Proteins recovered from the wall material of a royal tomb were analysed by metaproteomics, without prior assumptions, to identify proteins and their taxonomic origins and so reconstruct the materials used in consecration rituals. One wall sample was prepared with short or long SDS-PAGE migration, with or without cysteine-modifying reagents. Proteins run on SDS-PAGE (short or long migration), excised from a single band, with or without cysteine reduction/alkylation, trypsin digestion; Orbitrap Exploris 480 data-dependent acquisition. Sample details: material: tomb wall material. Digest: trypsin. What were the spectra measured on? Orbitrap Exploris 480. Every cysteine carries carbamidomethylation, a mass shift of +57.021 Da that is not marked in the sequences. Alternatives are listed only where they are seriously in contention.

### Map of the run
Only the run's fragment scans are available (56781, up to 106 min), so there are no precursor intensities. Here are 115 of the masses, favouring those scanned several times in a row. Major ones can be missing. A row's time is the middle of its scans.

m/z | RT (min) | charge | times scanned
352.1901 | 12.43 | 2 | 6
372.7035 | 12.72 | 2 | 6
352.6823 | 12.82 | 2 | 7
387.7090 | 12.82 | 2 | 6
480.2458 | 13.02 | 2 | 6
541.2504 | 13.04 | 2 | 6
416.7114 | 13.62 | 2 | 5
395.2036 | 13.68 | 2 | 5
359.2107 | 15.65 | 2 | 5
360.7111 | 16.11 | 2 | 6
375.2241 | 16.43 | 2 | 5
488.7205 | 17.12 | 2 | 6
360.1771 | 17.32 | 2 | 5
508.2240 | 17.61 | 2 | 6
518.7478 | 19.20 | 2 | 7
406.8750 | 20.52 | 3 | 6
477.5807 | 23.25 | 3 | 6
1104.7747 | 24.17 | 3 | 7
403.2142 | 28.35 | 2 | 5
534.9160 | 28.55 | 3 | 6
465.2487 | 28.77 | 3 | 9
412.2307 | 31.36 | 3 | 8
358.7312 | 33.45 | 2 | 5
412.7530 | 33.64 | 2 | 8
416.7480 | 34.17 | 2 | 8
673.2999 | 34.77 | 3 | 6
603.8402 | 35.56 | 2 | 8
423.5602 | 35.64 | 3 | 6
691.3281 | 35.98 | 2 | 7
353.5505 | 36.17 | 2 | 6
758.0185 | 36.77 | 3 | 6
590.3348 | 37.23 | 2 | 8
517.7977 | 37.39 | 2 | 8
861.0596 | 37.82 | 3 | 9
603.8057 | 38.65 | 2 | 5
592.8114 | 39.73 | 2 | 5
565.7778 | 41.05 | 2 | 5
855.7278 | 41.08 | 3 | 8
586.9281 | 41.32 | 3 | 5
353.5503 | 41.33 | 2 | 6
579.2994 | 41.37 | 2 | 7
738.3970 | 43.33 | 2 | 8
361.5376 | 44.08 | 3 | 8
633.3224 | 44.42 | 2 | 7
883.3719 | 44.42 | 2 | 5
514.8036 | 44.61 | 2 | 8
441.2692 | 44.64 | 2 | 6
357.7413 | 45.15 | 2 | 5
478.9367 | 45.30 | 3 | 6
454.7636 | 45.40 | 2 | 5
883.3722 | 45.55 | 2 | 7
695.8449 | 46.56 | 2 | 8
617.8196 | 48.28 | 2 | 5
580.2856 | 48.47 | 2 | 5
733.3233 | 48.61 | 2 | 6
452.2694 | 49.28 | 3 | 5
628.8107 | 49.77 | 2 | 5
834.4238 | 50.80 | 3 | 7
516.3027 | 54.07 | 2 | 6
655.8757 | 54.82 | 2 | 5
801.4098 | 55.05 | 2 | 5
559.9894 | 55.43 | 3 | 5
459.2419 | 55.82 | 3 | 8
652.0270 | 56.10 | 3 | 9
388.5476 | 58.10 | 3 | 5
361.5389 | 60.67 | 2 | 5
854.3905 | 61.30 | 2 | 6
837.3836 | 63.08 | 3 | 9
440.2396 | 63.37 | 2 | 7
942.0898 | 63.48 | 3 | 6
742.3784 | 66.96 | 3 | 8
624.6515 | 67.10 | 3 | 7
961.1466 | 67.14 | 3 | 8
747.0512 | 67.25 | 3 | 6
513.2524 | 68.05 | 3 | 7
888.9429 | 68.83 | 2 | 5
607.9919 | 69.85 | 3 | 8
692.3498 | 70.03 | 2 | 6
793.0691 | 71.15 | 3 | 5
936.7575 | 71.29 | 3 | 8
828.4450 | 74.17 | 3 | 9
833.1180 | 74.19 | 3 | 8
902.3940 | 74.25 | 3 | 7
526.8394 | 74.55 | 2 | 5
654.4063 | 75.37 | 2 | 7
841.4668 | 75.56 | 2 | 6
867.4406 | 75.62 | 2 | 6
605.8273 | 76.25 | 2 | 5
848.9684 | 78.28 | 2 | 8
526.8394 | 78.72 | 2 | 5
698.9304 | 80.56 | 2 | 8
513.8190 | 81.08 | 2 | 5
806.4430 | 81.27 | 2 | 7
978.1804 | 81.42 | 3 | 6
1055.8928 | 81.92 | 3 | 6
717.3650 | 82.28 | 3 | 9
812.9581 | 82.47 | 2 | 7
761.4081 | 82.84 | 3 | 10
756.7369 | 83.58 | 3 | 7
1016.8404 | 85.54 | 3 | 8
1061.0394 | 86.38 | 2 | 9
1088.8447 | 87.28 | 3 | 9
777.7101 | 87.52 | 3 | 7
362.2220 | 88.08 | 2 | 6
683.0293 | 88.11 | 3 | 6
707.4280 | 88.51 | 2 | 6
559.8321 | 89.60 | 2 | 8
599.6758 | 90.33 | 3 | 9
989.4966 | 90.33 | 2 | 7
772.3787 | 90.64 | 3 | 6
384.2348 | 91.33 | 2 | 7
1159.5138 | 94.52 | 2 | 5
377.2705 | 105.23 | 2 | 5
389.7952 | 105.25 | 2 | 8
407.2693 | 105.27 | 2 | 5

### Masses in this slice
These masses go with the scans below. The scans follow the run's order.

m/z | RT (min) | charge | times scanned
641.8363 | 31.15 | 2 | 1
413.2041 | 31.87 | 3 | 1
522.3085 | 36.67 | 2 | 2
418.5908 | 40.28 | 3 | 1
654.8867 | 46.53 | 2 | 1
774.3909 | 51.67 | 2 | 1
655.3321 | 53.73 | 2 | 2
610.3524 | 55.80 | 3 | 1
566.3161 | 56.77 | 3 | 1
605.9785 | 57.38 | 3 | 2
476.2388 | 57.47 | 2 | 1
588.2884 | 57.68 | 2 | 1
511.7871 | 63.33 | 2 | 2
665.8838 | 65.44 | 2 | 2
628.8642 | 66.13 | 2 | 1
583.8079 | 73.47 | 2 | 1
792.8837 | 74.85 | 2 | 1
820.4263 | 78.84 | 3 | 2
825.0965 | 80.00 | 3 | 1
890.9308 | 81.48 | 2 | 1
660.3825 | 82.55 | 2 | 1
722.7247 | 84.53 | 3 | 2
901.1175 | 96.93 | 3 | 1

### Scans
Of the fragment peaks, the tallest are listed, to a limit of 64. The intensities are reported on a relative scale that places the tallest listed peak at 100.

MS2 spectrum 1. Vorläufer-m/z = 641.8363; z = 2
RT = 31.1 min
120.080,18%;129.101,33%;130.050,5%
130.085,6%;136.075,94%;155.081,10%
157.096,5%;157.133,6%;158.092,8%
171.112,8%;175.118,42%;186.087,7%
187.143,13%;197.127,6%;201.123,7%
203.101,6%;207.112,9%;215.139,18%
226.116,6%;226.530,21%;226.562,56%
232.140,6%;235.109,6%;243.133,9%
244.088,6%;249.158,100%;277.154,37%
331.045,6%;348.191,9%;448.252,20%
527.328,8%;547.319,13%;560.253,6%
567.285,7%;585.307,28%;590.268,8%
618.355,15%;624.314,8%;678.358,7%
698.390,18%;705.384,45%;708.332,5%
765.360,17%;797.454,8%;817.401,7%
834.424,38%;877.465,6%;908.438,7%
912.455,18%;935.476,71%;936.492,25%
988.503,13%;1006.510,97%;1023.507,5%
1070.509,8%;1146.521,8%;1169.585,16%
Sequences that fit:
* LYATESAVTATR, 0.99
What each peak is:
- 249.158: a2
- 1006.510: y10
- 136.075: Imm-Y
- 935.476: y9
- 705.384: y7
- 175.118: y1
- 834.424: y8
- 277.154: b2
- 448.252: y4
- 1169.585: y11
- 618.355: y6
- 547.319: y5
- 988.503: y10-H2O
- 348.191: b3
- 207.112: int YA-CO
- 171.112: int AV
- 158.092: y1-NH3
- 201.123: int VT
- 817.401: b8-H2O
- 235.109: int YA

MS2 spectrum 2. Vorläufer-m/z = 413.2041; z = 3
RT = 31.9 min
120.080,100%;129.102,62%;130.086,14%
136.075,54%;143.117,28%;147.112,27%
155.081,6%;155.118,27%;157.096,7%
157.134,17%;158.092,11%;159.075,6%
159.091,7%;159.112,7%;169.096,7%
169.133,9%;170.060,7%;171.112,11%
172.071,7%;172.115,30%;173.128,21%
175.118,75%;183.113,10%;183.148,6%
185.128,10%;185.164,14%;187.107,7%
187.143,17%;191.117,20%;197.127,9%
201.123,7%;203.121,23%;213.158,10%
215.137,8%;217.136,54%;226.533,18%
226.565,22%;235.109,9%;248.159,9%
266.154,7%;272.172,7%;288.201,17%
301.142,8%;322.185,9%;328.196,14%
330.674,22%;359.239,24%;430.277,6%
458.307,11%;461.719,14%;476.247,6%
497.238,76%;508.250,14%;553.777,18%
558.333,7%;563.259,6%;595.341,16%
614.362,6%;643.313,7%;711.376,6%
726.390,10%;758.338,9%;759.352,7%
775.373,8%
Sequences that fit:
* MIAFN(deam)EEARR, 0.99
What each peak is:
- 120.080: Imm-F
- 497.238: y8²⁺
- 175.118: y1
- 217.136: a2
- 330.674: y5²⁺
- 553.777: y9²⁺
- 461.719: y7²⁺
- 158.092: y1-NH3
- 758.338: y6-NH3
- 775.373: y6
- 266.154: y4²⁺
- 643.313: y5-NH3

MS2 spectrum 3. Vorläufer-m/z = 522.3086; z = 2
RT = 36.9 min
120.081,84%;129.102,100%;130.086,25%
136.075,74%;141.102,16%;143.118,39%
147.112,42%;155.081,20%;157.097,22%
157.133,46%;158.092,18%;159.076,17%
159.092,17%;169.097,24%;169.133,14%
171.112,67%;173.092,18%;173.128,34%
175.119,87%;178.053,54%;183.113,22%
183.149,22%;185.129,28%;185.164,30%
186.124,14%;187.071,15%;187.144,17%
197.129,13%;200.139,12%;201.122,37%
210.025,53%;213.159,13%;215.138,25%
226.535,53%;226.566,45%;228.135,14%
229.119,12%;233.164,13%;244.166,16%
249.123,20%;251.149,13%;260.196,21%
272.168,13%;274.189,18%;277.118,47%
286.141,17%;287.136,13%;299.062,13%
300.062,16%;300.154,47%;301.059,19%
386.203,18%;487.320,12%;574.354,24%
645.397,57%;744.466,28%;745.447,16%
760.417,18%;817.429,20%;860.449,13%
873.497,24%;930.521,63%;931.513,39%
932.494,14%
Sequences that fit:
* IGEVASGAVLK, 0.99
What each peak is:
- 129.102: y1-H2O
- 171.112: b2
- 930.521: y10
- 645.397: y7
- 300.154: b3
- 147.112: y1
- 143.118: a2
- 744.466: y8
- 130.086: y1-NH3
- 873.497: y9
- 574.354: y6
- 260.196: y2
- 286.141: int GEV
- 244.166: y5²⁺
- 228.135: int GAV
- 287.136: int ASGA
- 487.320: y5

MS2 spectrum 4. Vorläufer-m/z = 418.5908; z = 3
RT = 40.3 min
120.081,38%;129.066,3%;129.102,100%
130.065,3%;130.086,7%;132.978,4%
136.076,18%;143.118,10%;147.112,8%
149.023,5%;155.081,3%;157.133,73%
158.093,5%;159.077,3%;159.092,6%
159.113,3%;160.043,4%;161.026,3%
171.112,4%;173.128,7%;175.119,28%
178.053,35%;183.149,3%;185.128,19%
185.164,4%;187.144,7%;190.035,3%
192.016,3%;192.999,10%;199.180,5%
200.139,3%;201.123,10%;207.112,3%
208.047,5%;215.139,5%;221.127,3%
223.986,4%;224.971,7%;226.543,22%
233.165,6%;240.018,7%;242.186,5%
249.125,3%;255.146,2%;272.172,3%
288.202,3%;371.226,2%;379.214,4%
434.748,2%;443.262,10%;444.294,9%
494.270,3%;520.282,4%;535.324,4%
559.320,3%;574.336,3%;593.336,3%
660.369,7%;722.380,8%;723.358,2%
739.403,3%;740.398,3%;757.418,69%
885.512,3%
Sequences that fit:
* AIALKPTDGLVR, 0.99
What each peak is:
- 157.133: a2
- 757.418: y7
- 175.119: y1
- 185.128: b2
- 443.262: y8²⁺
- 444.294: y4
- 660.369: y6
- 158.093: y1-NH3
- 535.324: y10²⁺
- 379.214: y7²⁺
- 559.320: y5
- 740.398: y7-NH3
- 885.512: y8
- 739.403: y7-H2O
- 434.748: y8-NH3²⁺

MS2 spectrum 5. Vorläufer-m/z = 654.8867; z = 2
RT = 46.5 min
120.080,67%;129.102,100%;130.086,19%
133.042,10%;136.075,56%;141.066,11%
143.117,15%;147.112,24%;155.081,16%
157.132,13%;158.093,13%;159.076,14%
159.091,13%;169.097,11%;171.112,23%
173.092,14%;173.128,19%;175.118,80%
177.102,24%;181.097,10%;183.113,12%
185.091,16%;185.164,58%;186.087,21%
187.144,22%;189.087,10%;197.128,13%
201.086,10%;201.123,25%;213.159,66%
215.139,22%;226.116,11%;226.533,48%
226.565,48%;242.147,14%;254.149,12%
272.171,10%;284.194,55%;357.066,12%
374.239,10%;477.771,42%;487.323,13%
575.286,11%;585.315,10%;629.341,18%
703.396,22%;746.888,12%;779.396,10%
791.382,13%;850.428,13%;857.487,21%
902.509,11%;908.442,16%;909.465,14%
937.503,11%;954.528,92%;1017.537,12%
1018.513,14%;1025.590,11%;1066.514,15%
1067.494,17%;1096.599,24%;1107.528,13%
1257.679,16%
Sequences that fit:
* LVAAPGNGAAIGGLK, 0.99
What each peak is:
- 129.102: y1-H2O
- 954.528: y11
- 213.159: b2
- 185.164: a2
- 284.194: b3
- 477.771: y11²⁺
- 147.112: y1
- 1096.599: y13
- 857.487: y10
- 130.086: y1-NH3
- 242.147: int VAA
- 487.323: y5
- 937.503: y11-NH3
- 1025.590: y12
- 374.239: y4

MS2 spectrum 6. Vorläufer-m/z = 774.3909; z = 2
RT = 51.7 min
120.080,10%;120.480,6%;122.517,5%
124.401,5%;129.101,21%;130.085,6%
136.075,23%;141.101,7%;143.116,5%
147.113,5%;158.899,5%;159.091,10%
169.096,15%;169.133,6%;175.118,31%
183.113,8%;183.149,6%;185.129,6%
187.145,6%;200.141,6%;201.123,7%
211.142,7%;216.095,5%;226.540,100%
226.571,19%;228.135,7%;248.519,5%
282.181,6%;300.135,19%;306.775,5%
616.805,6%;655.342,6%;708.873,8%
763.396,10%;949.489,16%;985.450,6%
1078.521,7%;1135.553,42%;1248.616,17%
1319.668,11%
Sequences that fit:
* MPALGESVTEGTVTR, 0.99
What each peak is:
- 1135.553: y11
- 175.118: y1
- 300.135: b3
- 949.489: y9
- 1319.668: y13
- 763.396: y7
- 708.873: y14²⁺
- 1078.521: y10
- 282.181: int PAL

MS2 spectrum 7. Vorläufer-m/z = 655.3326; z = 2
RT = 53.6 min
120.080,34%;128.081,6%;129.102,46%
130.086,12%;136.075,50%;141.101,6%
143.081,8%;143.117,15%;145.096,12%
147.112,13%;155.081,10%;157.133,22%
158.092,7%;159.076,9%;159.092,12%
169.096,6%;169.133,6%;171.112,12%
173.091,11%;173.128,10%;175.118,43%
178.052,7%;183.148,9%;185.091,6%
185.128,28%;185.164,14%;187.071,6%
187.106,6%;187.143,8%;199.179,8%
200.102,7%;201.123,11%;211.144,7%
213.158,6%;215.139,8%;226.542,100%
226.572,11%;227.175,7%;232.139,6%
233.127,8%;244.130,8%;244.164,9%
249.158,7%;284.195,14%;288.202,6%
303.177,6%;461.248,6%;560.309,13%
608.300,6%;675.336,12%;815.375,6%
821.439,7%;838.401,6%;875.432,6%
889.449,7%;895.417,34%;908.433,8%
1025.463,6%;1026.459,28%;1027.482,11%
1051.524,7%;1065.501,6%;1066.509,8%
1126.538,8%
Sequences that fit:
* ALVMGYDVSAQR, 0.99
What each peak is:
- 136.075: Imm-Y
- 175.118: y1
- 895.417: y8
- 185.128: b2
- 1026.459: y9
- 157.133: a2
- 284.195: b3
- 560.309: y5
- 675.336: y6
- 158.092: y1-NH3
- 303.177: y2
- 838.401: y7
- 461.248: y4

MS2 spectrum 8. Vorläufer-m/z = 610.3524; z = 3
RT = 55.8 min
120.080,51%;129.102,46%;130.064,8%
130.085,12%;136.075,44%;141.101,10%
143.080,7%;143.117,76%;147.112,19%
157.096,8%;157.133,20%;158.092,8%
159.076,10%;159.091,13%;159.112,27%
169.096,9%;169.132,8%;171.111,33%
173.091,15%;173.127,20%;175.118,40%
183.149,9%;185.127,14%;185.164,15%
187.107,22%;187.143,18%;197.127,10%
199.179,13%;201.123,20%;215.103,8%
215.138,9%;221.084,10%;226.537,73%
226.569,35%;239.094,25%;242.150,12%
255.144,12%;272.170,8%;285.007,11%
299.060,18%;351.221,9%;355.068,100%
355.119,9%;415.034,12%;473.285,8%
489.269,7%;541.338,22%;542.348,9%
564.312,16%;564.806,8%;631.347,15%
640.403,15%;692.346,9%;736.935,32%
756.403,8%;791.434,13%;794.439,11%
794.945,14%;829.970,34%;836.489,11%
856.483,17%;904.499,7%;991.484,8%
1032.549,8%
Sequences that fit:
* GLADIRPLHSEVGVIPR, 0.99
What each peak is:
- 143.117: a2
- 175.118: y1
- 829.970: y15²⁺
- 171.111: b2
- 736.935: y13²⁺
- 541.338: y5
- 856.483: y8
- 640.403: y6
- 794.945: y14²⁺ isotope
- 242.150: b3
- 255.144: y2-NH3
- 836.489: b8
- 794.439: y14²⁺
- 158.092: y1-NH3
- 272.170: y2

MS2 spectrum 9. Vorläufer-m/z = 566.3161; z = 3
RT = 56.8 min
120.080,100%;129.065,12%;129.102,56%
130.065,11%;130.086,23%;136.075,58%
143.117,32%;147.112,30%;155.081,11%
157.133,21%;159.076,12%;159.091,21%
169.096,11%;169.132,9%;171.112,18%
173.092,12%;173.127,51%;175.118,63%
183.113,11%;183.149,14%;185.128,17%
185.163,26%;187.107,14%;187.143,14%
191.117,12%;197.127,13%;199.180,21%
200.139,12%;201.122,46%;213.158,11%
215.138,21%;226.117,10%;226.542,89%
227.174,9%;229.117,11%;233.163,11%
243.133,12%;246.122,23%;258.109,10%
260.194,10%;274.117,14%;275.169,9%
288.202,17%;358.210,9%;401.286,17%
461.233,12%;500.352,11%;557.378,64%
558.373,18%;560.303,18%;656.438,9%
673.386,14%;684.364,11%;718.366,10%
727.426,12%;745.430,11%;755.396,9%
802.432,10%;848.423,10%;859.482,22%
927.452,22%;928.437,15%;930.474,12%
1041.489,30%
Sequences that fit:
* LLDRGEAGDNVGVLLR, 0.99
What each peak is:
- 557.378: y5
- 175.118: y1
- 1041.489: b10
- 927.452: b9
- 199.180: a2
- 560.303: parent-H2O³⁺
- 401.286: y3
- 288.202: y2
- 500.352: y4
- 684.364: b6
- 258.109: int GEA
- 227.174: b2
- 755.396: b7
- 656.438: y6

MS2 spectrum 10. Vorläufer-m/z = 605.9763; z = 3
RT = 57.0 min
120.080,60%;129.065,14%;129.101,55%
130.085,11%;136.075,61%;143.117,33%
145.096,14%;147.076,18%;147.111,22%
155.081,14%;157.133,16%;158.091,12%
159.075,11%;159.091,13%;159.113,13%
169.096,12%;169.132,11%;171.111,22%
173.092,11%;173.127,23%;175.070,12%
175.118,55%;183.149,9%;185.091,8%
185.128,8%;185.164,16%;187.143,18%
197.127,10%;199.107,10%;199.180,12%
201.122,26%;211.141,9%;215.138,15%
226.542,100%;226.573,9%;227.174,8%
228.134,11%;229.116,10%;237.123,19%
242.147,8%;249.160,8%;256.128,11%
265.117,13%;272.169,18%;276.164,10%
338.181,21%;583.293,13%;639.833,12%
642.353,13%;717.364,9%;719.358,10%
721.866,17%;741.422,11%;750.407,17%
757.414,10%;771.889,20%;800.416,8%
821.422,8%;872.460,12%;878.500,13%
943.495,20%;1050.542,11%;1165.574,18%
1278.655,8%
Sequences that fit:
* SSVTYIDGDKGILEYR, 0.99
What each peak is:
- 136.075: Imm-Y
- 175.118: y1
- 338.181: y2
- 771.889: y13²⁺
- 1165.574: y10
- 147.076: a2
- 750.407: y6
- 878.500: y7
- 583.293: y10²⁺
- 639.833: y11²⁺
- 175.070: b2
- 158.091: y1-NH3
- 1050.542: y9
- 256.128: b3-H2O
- 1278.655: y11
- 821.422: y14²⁺

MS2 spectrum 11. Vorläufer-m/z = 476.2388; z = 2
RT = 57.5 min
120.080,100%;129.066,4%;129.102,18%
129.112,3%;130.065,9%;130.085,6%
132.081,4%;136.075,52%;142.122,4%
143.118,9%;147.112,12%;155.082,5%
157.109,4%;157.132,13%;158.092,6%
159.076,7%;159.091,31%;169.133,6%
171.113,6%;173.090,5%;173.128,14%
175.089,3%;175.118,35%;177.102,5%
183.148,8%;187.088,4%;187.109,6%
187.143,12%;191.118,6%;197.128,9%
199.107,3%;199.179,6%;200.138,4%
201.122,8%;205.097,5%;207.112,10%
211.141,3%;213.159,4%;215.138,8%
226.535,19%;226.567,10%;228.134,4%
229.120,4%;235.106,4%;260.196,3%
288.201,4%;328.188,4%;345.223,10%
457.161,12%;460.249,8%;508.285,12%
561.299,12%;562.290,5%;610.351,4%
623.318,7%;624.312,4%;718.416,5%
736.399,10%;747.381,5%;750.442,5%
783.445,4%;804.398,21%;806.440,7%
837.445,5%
Sequences that fit:
* FGWTDVAR, 0.99
What each peak is:
- 120.080: Imm-F
- 175.118: y1
- 159.091: Imm-W
- 804.398: y7
- 561.299: y5
- 345.223: y3
- 460.249: y4
- 158.092: y1-NH3
- 747.381: y6
- 205.097: b2
- 177.102: a2
- 157.109: y1-H2O
- 187.088: b2-H2O
- 129.112: Imm-R

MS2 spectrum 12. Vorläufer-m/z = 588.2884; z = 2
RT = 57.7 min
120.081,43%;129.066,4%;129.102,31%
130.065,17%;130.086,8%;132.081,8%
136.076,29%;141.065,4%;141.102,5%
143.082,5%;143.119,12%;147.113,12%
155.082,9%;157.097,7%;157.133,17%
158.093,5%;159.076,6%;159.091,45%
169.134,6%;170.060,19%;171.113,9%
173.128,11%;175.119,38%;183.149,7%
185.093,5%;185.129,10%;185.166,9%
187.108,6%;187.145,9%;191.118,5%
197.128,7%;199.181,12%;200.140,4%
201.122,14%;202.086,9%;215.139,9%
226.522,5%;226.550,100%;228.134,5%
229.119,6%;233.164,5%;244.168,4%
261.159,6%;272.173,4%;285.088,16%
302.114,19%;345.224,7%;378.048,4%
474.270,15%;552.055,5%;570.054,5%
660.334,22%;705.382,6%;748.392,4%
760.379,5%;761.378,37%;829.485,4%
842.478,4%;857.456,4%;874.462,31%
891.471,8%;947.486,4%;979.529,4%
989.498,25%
Sequences that fit:
* WDLTADEIGR, 0.99
What each peak is:
- 159.091: Imm-W
- 175.119: y1
- 761.378: y7
- 874.462: y8
- 989.498: y9
- 660.334: y6
- 302.114: b2
- 474.270: y4
- 345.224: y3
- 158.093: y1-NH3

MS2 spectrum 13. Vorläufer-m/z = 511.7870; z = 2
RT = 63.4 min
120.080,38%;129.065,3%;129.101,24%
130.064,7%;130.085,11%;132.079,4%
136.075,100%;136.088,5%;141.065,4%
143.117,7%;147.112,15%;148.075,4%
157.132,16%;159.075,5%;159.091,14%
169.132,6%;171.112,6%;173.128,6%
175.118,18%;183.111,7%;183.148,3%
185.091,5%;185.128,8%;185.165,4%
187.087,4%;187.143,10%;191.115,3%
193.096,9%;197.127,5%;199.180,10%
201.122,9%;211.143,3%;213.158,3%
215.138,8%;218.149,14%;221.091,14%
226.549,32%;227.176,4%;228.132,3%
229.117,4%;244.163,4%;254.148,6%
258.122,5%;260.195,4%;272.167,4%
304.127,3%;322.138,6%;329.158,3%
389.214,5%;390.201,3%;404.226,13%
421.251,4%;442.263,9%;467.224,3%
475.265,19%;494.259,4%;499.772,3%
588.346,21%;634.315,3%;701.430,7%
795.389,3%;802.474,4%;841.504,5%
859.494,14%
Sequences that fit:
* YGTLIAWAK, 0.99
What each peak is:
- 136.075: Imm-Y
- 129.101: y1-H2O
- 588.346: y5
- 475.265: y4
- 157.132: int IA-CO
- 147.112: y1
- 159.091: Imm-W
- 859.494: y8
- 218.149: y2
- 221.091: b2
- 404.226: y3
- 130.085: y1-NH3
- 187.143: int TL-CO
- 199.180: int LI-CO
- 201.122: y2-NH3
- 193.096: a2
- 185.128: int IA
- 215.138: int TL
- 701.430: y6
- 322.138: b3
- 159.075: int GT
- 197.127: int TL-H2O
- 258.122: int AW
- 227.176: int LI
- 421.251: y8-H2O²⁺
- 141.065: int GT-H2O
- 802.474: y7
- 304.127: b3-H2O
- 329.158: int AWA

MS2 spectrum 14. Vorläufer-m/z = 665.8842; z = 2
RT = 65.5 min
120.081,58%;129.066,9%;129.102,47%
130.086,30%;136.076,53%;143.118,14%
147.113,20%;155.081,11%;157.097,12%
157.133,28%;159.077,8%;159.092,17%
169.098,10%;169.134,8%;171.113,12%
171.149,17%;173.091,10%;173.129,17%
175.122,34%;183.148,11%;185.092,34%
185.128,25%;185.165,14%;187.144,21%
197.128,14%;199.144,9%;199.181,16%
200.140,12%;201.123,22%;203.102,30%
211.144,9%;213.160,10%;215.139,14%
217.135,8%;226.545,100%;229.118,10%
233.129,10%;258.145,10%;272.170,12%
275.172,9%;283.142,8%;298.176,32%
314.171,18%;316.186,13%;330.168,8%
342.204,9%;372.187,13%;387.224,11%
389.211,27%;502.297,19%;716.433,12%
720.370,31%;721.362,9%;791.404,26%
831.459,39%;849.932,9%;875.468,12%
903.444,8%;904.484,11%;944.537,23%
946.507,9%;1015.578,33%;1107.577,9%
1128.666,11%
Sequences that fit:
* TTIAIDTIINQK, 0.65
* TTIAIDTILNQK, 0.30
What each peak is (top candidate):
- 129.102: y1-H2O
- 831.459: y7
- 185.092: b2-H2O
- 1015.578: y9
- 298.176: b3-H2O
- 203.102: b2
- 130.086: y1-NH3
- 389.211: y3
- 944.537: y8
- 147.113: y1
- 502.297: y4
- 316.186: b3
- 372.187: y3-NH3
- 716.433: y6
- 1128.666: y10
- 387.224: b4
- 258.145: y2-NH3
- 275.172: y2
- 330.168: int IDT

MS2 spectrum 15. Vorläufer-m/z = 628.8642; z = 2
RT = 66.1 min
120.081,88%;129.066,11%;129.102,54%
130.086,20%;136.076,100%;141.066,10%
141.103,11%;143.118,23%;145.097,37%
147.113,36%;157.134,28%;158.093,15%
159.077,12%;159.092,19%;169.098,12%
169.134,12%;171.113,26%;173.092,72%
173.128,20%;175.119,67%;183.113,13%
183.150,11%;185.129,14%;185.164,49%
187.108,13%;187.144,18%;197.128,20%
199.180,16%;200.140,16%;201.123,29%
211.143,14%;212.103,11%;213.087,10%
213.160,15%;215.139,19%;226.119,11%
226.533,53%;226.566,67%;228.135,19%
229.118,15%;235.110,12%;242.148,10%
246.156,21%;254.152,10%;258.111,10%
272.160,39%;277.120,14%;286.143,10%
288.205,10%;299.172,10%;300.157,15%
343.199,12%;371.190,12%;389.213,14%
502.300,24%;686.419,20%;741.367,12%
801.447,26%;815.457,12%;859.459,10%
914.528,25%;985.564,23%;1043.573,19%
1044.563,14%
Sequences that fit:
* TAVAIDAIINQK, 0.99
What each peak is:
- 173.092: b2
- 129.102: y1-H2O
- 272.160: b3
- 145.097: a2
- 147.113: y1
- 801.447: y7
- 914.528: y8
- 502.300: y4
- 985.564: y9
- 686.419: y6
- 130.086: y1-NH3
- 300.157: int AID
- 389.213: y3
- 343.199: b4
- 371.190: int AIDA
- 242.148: int AVA
- 254.152: b3-H2O

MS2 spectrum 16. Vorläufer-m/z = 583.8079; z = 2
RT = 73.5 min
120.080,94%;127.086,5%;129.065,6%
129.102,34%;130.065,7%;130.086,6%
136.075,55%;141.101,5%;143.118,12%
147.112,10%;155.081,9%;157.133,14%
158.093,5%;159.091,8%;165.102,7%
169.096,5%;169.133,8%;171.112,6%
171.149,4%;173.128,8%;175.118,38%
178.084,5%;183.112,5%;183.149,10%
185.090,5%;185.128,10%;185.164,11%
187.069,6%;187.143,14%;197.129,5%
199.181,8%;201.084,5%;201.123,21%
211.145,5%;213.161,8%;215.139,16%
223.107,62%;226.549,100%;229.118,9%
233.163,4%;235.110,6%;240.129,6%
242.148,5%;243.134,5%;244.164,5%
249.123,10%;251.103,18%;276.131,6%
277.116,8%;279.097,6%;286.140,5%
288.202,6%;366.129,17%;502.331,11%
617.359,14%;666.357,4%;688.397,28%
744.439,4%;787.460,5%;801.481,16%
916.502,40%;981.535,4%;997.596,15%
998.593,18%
Sequences that fit:
* SYDLADLTLR, 0.99
What each peak is:
- 223.107: a2
- 136.075: Imm-Y
- 916.502: y8
- 175.118: y1
- 688.397: y6
- 251.103: b2
- 366.129: b3
- 801.481: y7
- 617.359: y5
- 502.331: y4
- 288.202: y2
- 158.093: y1-NH3

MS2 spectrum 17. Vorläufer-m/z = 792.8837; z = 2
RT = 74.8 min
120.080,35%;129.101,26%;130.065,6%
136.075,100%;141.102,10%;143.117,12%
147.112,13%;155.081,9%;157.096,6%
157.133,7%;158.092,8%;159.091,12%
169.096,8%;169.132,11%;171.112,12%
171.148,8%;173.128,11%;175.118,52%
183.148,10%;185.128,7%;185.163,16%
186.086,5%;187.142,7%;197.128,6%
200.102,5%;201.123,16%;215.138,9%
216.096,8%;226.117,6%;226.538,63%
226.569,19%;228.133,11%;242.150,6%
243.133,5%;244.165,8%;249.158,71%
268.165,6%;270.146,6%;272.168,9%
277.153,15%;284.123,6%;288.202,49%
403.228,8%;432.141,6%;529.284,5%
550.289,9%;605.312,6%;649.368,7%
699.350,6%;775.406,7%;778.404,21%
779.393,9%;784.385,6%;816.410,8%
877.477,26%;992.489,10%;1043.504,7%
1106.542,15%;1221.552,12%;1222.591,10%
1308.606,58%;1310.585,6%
Sequences that fit:
* YISDNDVEVFDIR, 0.99
What each peak is:
- 136.075: Imm-Y
- 249.158: a2
- 1308.606: y11
- 175.118: y1
- 288.202: y2
- 120.080: Imm-F
- 877.477: y7
- 778.404: y6
- 201.123: int IS
- 277.153: b2
- 1106.542: y9
- 1221.552: y10
- 173.128: int IS-CO
- 992.489: y8
- 550.289: y4
- 158.092: y1-NH3
- 403.228: y3
- 649.368: y5

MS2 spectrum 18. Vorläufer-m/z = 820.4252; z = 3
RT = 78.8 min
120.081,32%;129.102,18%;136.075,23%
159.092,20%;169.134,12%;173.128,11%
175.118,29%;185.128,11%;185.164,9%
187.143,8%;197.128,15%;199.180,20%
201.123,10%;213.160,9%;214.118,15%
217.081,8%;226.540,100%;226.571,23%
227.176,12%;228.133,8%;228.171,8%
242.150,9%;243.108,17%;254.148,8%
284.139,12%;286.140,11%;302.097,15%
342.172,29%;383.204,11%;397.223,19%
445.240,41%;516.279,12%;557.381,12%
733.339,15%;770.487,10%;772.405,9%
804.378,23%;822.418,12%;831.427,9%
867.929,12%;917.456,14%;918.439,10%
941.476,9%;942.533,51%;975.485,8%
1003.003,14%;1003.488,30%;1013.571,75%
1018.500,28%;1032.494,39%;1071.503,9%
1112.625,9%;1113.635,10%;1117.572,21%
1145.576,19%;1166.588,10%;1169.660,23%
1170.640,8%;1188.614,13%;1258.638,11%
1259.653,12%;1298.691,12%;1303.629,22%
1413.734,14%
Sequences that fit:
* VNQIGTLTETLDAVSLAHNSGYR, 0.90
What each peak is:
- 342.172: b3
- 175.118: y1
- 136.075: Imm-Y
- 804.378: y7
- 214.118: b2
- 733.339: y6
- 917.456: y8
- 1003.003: y19²⁺
- 1170.640: b11

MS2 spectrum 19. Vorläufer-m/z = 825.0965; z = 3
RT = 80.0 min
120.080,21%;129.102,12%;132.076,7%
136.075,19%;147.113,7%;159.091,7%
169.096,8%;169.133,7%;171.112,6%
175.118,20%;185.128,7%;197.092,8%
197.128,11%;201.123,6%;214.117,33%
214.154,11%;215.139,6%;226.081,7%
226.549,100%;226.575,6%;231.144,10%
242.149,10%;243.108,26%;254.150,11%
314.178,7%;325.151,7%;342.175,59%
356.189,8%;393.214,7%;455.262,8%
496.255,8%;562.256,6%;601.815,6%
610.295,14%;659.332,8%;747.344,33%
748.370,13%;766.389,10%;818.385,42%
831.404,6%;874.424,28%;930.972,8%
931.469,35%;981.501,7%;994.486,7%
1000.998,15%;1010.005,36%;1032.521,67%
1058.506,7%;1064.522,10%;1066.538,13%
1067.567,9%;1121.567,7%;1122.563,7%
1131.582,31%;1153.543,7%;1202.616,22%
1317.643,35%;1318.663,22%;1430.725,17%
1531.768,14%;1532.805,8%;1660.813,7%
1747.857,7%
Sequences that fit:
* VNQIGTLTETLDAVSLAHNSGYR(me), 0.35
* another sequence or form, 0.65
What each peak is:
- 342.175: b3
- 818.385: y7
- 1010.005: y19²⁺
- 931.469: y8
- 214.117: b2
- 747.344: y6
- 874.424: y16²⁺
- 136.075: Imm-Y
- 1000.998: y19-H2O²⁺
- 610.295: y5
- 1066.538: y20²⁺
- 197.092: b2-NH3
- 930.972: y17²⁺
- 496.255: y4
- 455.262: b4
- 356.189: int NQI
- 325.151: b3-NH3
- 1747.857: y16
- 981.501: y18²⁺
- 314.178: a3
- 1121.567: y21-H2O²⁺

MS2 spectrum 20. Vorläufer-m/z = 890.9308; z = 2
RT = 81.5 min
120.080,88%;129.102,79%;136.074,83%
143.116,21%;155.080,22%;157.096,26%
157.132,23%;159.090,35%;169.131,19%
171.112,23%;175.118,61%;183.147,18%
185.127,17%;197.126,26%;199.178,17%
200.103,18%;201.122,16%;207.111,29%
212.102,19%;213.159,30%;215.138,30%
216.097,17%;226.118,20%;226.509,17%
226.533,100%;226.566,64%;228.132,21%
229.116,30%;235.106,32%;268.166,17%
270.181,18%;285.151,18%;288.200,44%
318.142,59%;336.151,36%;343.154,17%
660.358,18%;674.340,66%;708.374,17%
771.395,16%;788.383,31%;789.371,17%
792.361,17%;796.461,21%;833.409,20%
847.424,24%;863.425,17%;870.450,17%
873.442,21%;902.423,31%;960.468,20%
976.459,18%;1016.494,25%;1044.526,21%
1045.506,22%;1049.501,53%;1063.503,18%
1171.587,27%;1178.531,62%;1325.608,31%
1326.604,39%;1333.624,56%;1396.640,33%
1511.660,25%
Sequences that fit:
* GVIDAFEFNNPSSDIR, 0.99
What each peak is:
- 120.080: Imm-F
- 129.102: a2
- 674.340: y6
- 1178.531: y10
- 175.118: y1
- 1049.501: y9
- 288.200: y2
- 1326.604: y11 isotope
- 1396.640: y12
- 902.423: y8
- 788.383: y7
- 1325.608: y11
- 157.096: b2
- 1511.660: y13
- 270.181: b3

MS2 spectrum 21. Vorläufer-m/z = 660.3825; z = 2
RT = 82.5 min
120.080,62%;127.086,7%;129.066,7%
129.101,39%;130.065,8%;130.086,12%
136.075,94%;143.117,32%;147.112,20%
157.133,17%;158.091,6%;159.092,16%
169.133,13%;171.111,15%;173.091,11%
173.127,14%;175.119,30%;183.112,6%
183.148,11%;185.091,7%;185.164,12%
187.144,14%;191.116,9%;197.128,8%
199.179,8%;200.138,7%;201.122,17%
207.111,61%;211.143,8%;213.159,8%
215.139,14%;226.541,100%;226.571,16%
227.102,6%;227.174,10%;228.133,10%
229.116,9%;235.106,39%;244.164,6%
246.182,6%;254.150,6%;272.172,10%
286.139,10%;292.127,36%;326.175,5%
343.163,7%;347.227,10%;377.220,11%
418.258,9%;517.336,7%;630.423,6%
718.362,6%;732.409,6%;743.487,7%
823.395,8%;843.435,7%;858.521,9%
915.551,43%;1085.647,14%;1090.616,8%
Sequences that fit:
* YAGIGDIIVATVK, 0.99
What each peak is:
- 136.075: Imm-Y
- 207.111: a2
- 915.551: y9
- 235.106: b2
- 129.101: y1-H2O
- 292.127: b3
- 147.112: y1
- 1085.647: y11
- 130.086: y1-NH3
- 228.133: int GIG
- 286.139: int IGD
- 347.227: y3
- 858.521: y8
- 418.258: y4
- 517.336: y5
- 630.423: y6
- 246.182: y2

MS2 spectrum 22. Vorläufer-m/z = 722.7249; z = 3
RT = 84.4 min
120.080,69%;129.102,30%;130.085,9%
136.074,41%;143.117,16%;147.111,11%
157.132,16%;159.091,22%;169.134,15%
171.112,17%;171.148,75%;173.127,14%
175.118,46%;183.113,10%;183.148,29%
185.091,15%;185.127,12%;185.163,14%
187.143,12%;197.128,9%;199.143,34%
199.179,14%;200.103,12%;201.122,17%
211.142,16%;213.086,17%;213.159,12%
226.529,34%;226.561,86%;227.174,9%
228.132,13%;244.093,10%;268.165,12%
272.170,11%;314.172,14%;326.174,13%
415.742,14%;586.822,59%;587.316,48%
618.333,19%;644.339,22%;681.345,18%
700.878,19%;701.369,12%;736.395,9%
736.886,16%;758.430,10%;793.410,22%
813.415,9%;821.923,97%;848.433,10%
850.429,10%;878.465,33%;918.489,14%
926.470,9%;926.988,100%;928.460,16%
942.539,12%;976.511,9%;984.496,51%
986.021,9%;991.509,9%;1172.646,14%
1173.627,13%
Sequences that fit:
* VVDPLGNAIDGLGDIETVGRR, 0.99
What each peak is:
- 926.988: y18²⁺
- 821.923: y16²⁺
- 171.148: a2
- 586.822: y11²⁺
- 984.496: y19²⁺
- 175.118: y1
- 199.143: b2
- 878.465: y17²⁺
- 183.148: int PL-CO
- 644.339: y12²⁺
- 793.410: y15²⁺
- 700.878: y13²⁺
- 618.333: y18³⁺
- 213.086: int DP
- 201.122: int TV
- 171.112: int LG
- 143.117: int LG-CO
- 157.132: int AI-CO
- 211.142: int PL
- 185.091: int DP-CO
- 173.127: int TV-CO
- 918.489: y18-NH3²⁺
- 415.742: y7²⁺
- 1172.646: y11
- 314.172: b3
- 228.132: int GLG
- 185.127: int AI
- 268.165: int PLG
- 183.113: int TV-H2O
- 976.511: b10-H2O
- 736.395: y14²⁺
- 813.415: y16-NH3²⁺

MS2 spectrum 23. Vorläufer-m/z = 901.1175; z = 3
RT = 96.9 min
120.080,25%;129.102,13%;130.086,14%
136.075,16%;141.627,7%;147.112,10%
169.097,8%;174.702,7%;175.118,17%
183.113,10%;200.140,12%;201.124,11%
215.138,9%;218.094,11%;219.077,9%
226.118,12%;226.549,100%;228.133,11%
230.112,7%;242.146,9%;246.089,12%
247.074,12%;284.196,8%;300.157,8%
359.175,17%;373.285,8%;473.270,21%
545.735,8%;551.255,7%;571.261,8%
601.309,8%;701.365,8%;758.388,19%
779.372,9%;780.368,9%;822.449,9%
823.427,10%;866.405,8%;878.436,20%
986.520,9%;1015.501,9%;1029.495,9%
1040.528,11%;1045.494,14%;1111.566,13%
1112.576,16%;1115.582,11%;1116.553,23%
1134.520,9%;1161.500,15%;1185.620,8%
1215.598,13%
Sequences that fit:
* NMITGAAQMDGAILVVAATDGPMPQTK, 0.90
What each peak is:
- 1116.553: y11
- 473.270: y4
- 758.388: y7
- 359.175: b3
- 1112.576: y23-H2O²⁺
- 1161.500: b12
- 1045.494: y10
- 130.086: y1-NH3
- 1215.598: y12
- 129.102: y1-H2O
- 246.089: b2
- 228.133: y4-H2O²⁺
- 218.094: a2
- 147.112: y1
- 571.261: b6-NH3
- 701.365: y6
- 230.112: int TGA

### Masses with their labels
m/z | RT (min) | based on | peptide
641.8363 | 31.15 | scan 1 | LYATESAVTATR
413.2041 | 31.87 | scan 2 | MIAFN(deam)EEARR
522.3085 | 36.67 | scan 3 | IGEVASGAVLK
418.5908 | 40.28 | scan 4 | AIALKPTDGLVR
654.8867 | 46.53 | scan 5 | LVAAPGNGAAIGGLK
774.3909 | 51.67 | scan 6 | MPALGESVTEGTVTR
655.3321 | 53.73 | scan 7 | ALVMGYDVSAQR
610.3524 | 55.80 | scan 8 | GLADIRPLHSEVGVIPR
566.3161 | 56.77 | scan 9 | LLDRGEAGDNVGVLLR
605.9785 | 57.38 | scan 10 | SSVTYIDGDKGILEYR
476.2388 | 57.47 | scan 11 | FGWTDVAR
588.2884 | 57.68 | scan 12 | WDLTADEIGR
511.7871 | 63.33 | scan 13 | YGTLIAWAK
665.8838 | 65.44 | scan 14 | TTIAIDTIINQK (I or L uncertain)
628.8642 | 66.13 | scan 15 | TAVAIDAIINQK
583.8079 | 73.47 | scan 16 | SYDLADLTLR
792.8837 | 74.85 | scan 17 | YISDNDVEVFDIR
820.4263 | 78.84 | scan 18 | VNQIGTLTETLDAVSLAHNSGYR
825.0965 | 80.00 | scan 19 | VNQIGTLTETLDAVSLAHNSGYR(me) (only a guess)
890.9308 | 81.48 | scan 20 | GVIDAFEFNNPSSDIR
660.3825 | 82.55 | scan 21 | YAGIGDIIVATVK
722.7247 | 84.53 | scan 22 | VVDPLGNAIDGLGDIETVGRR
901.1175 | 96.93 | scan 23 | NMITGAAQMDGAILVVAATDGPMPQTK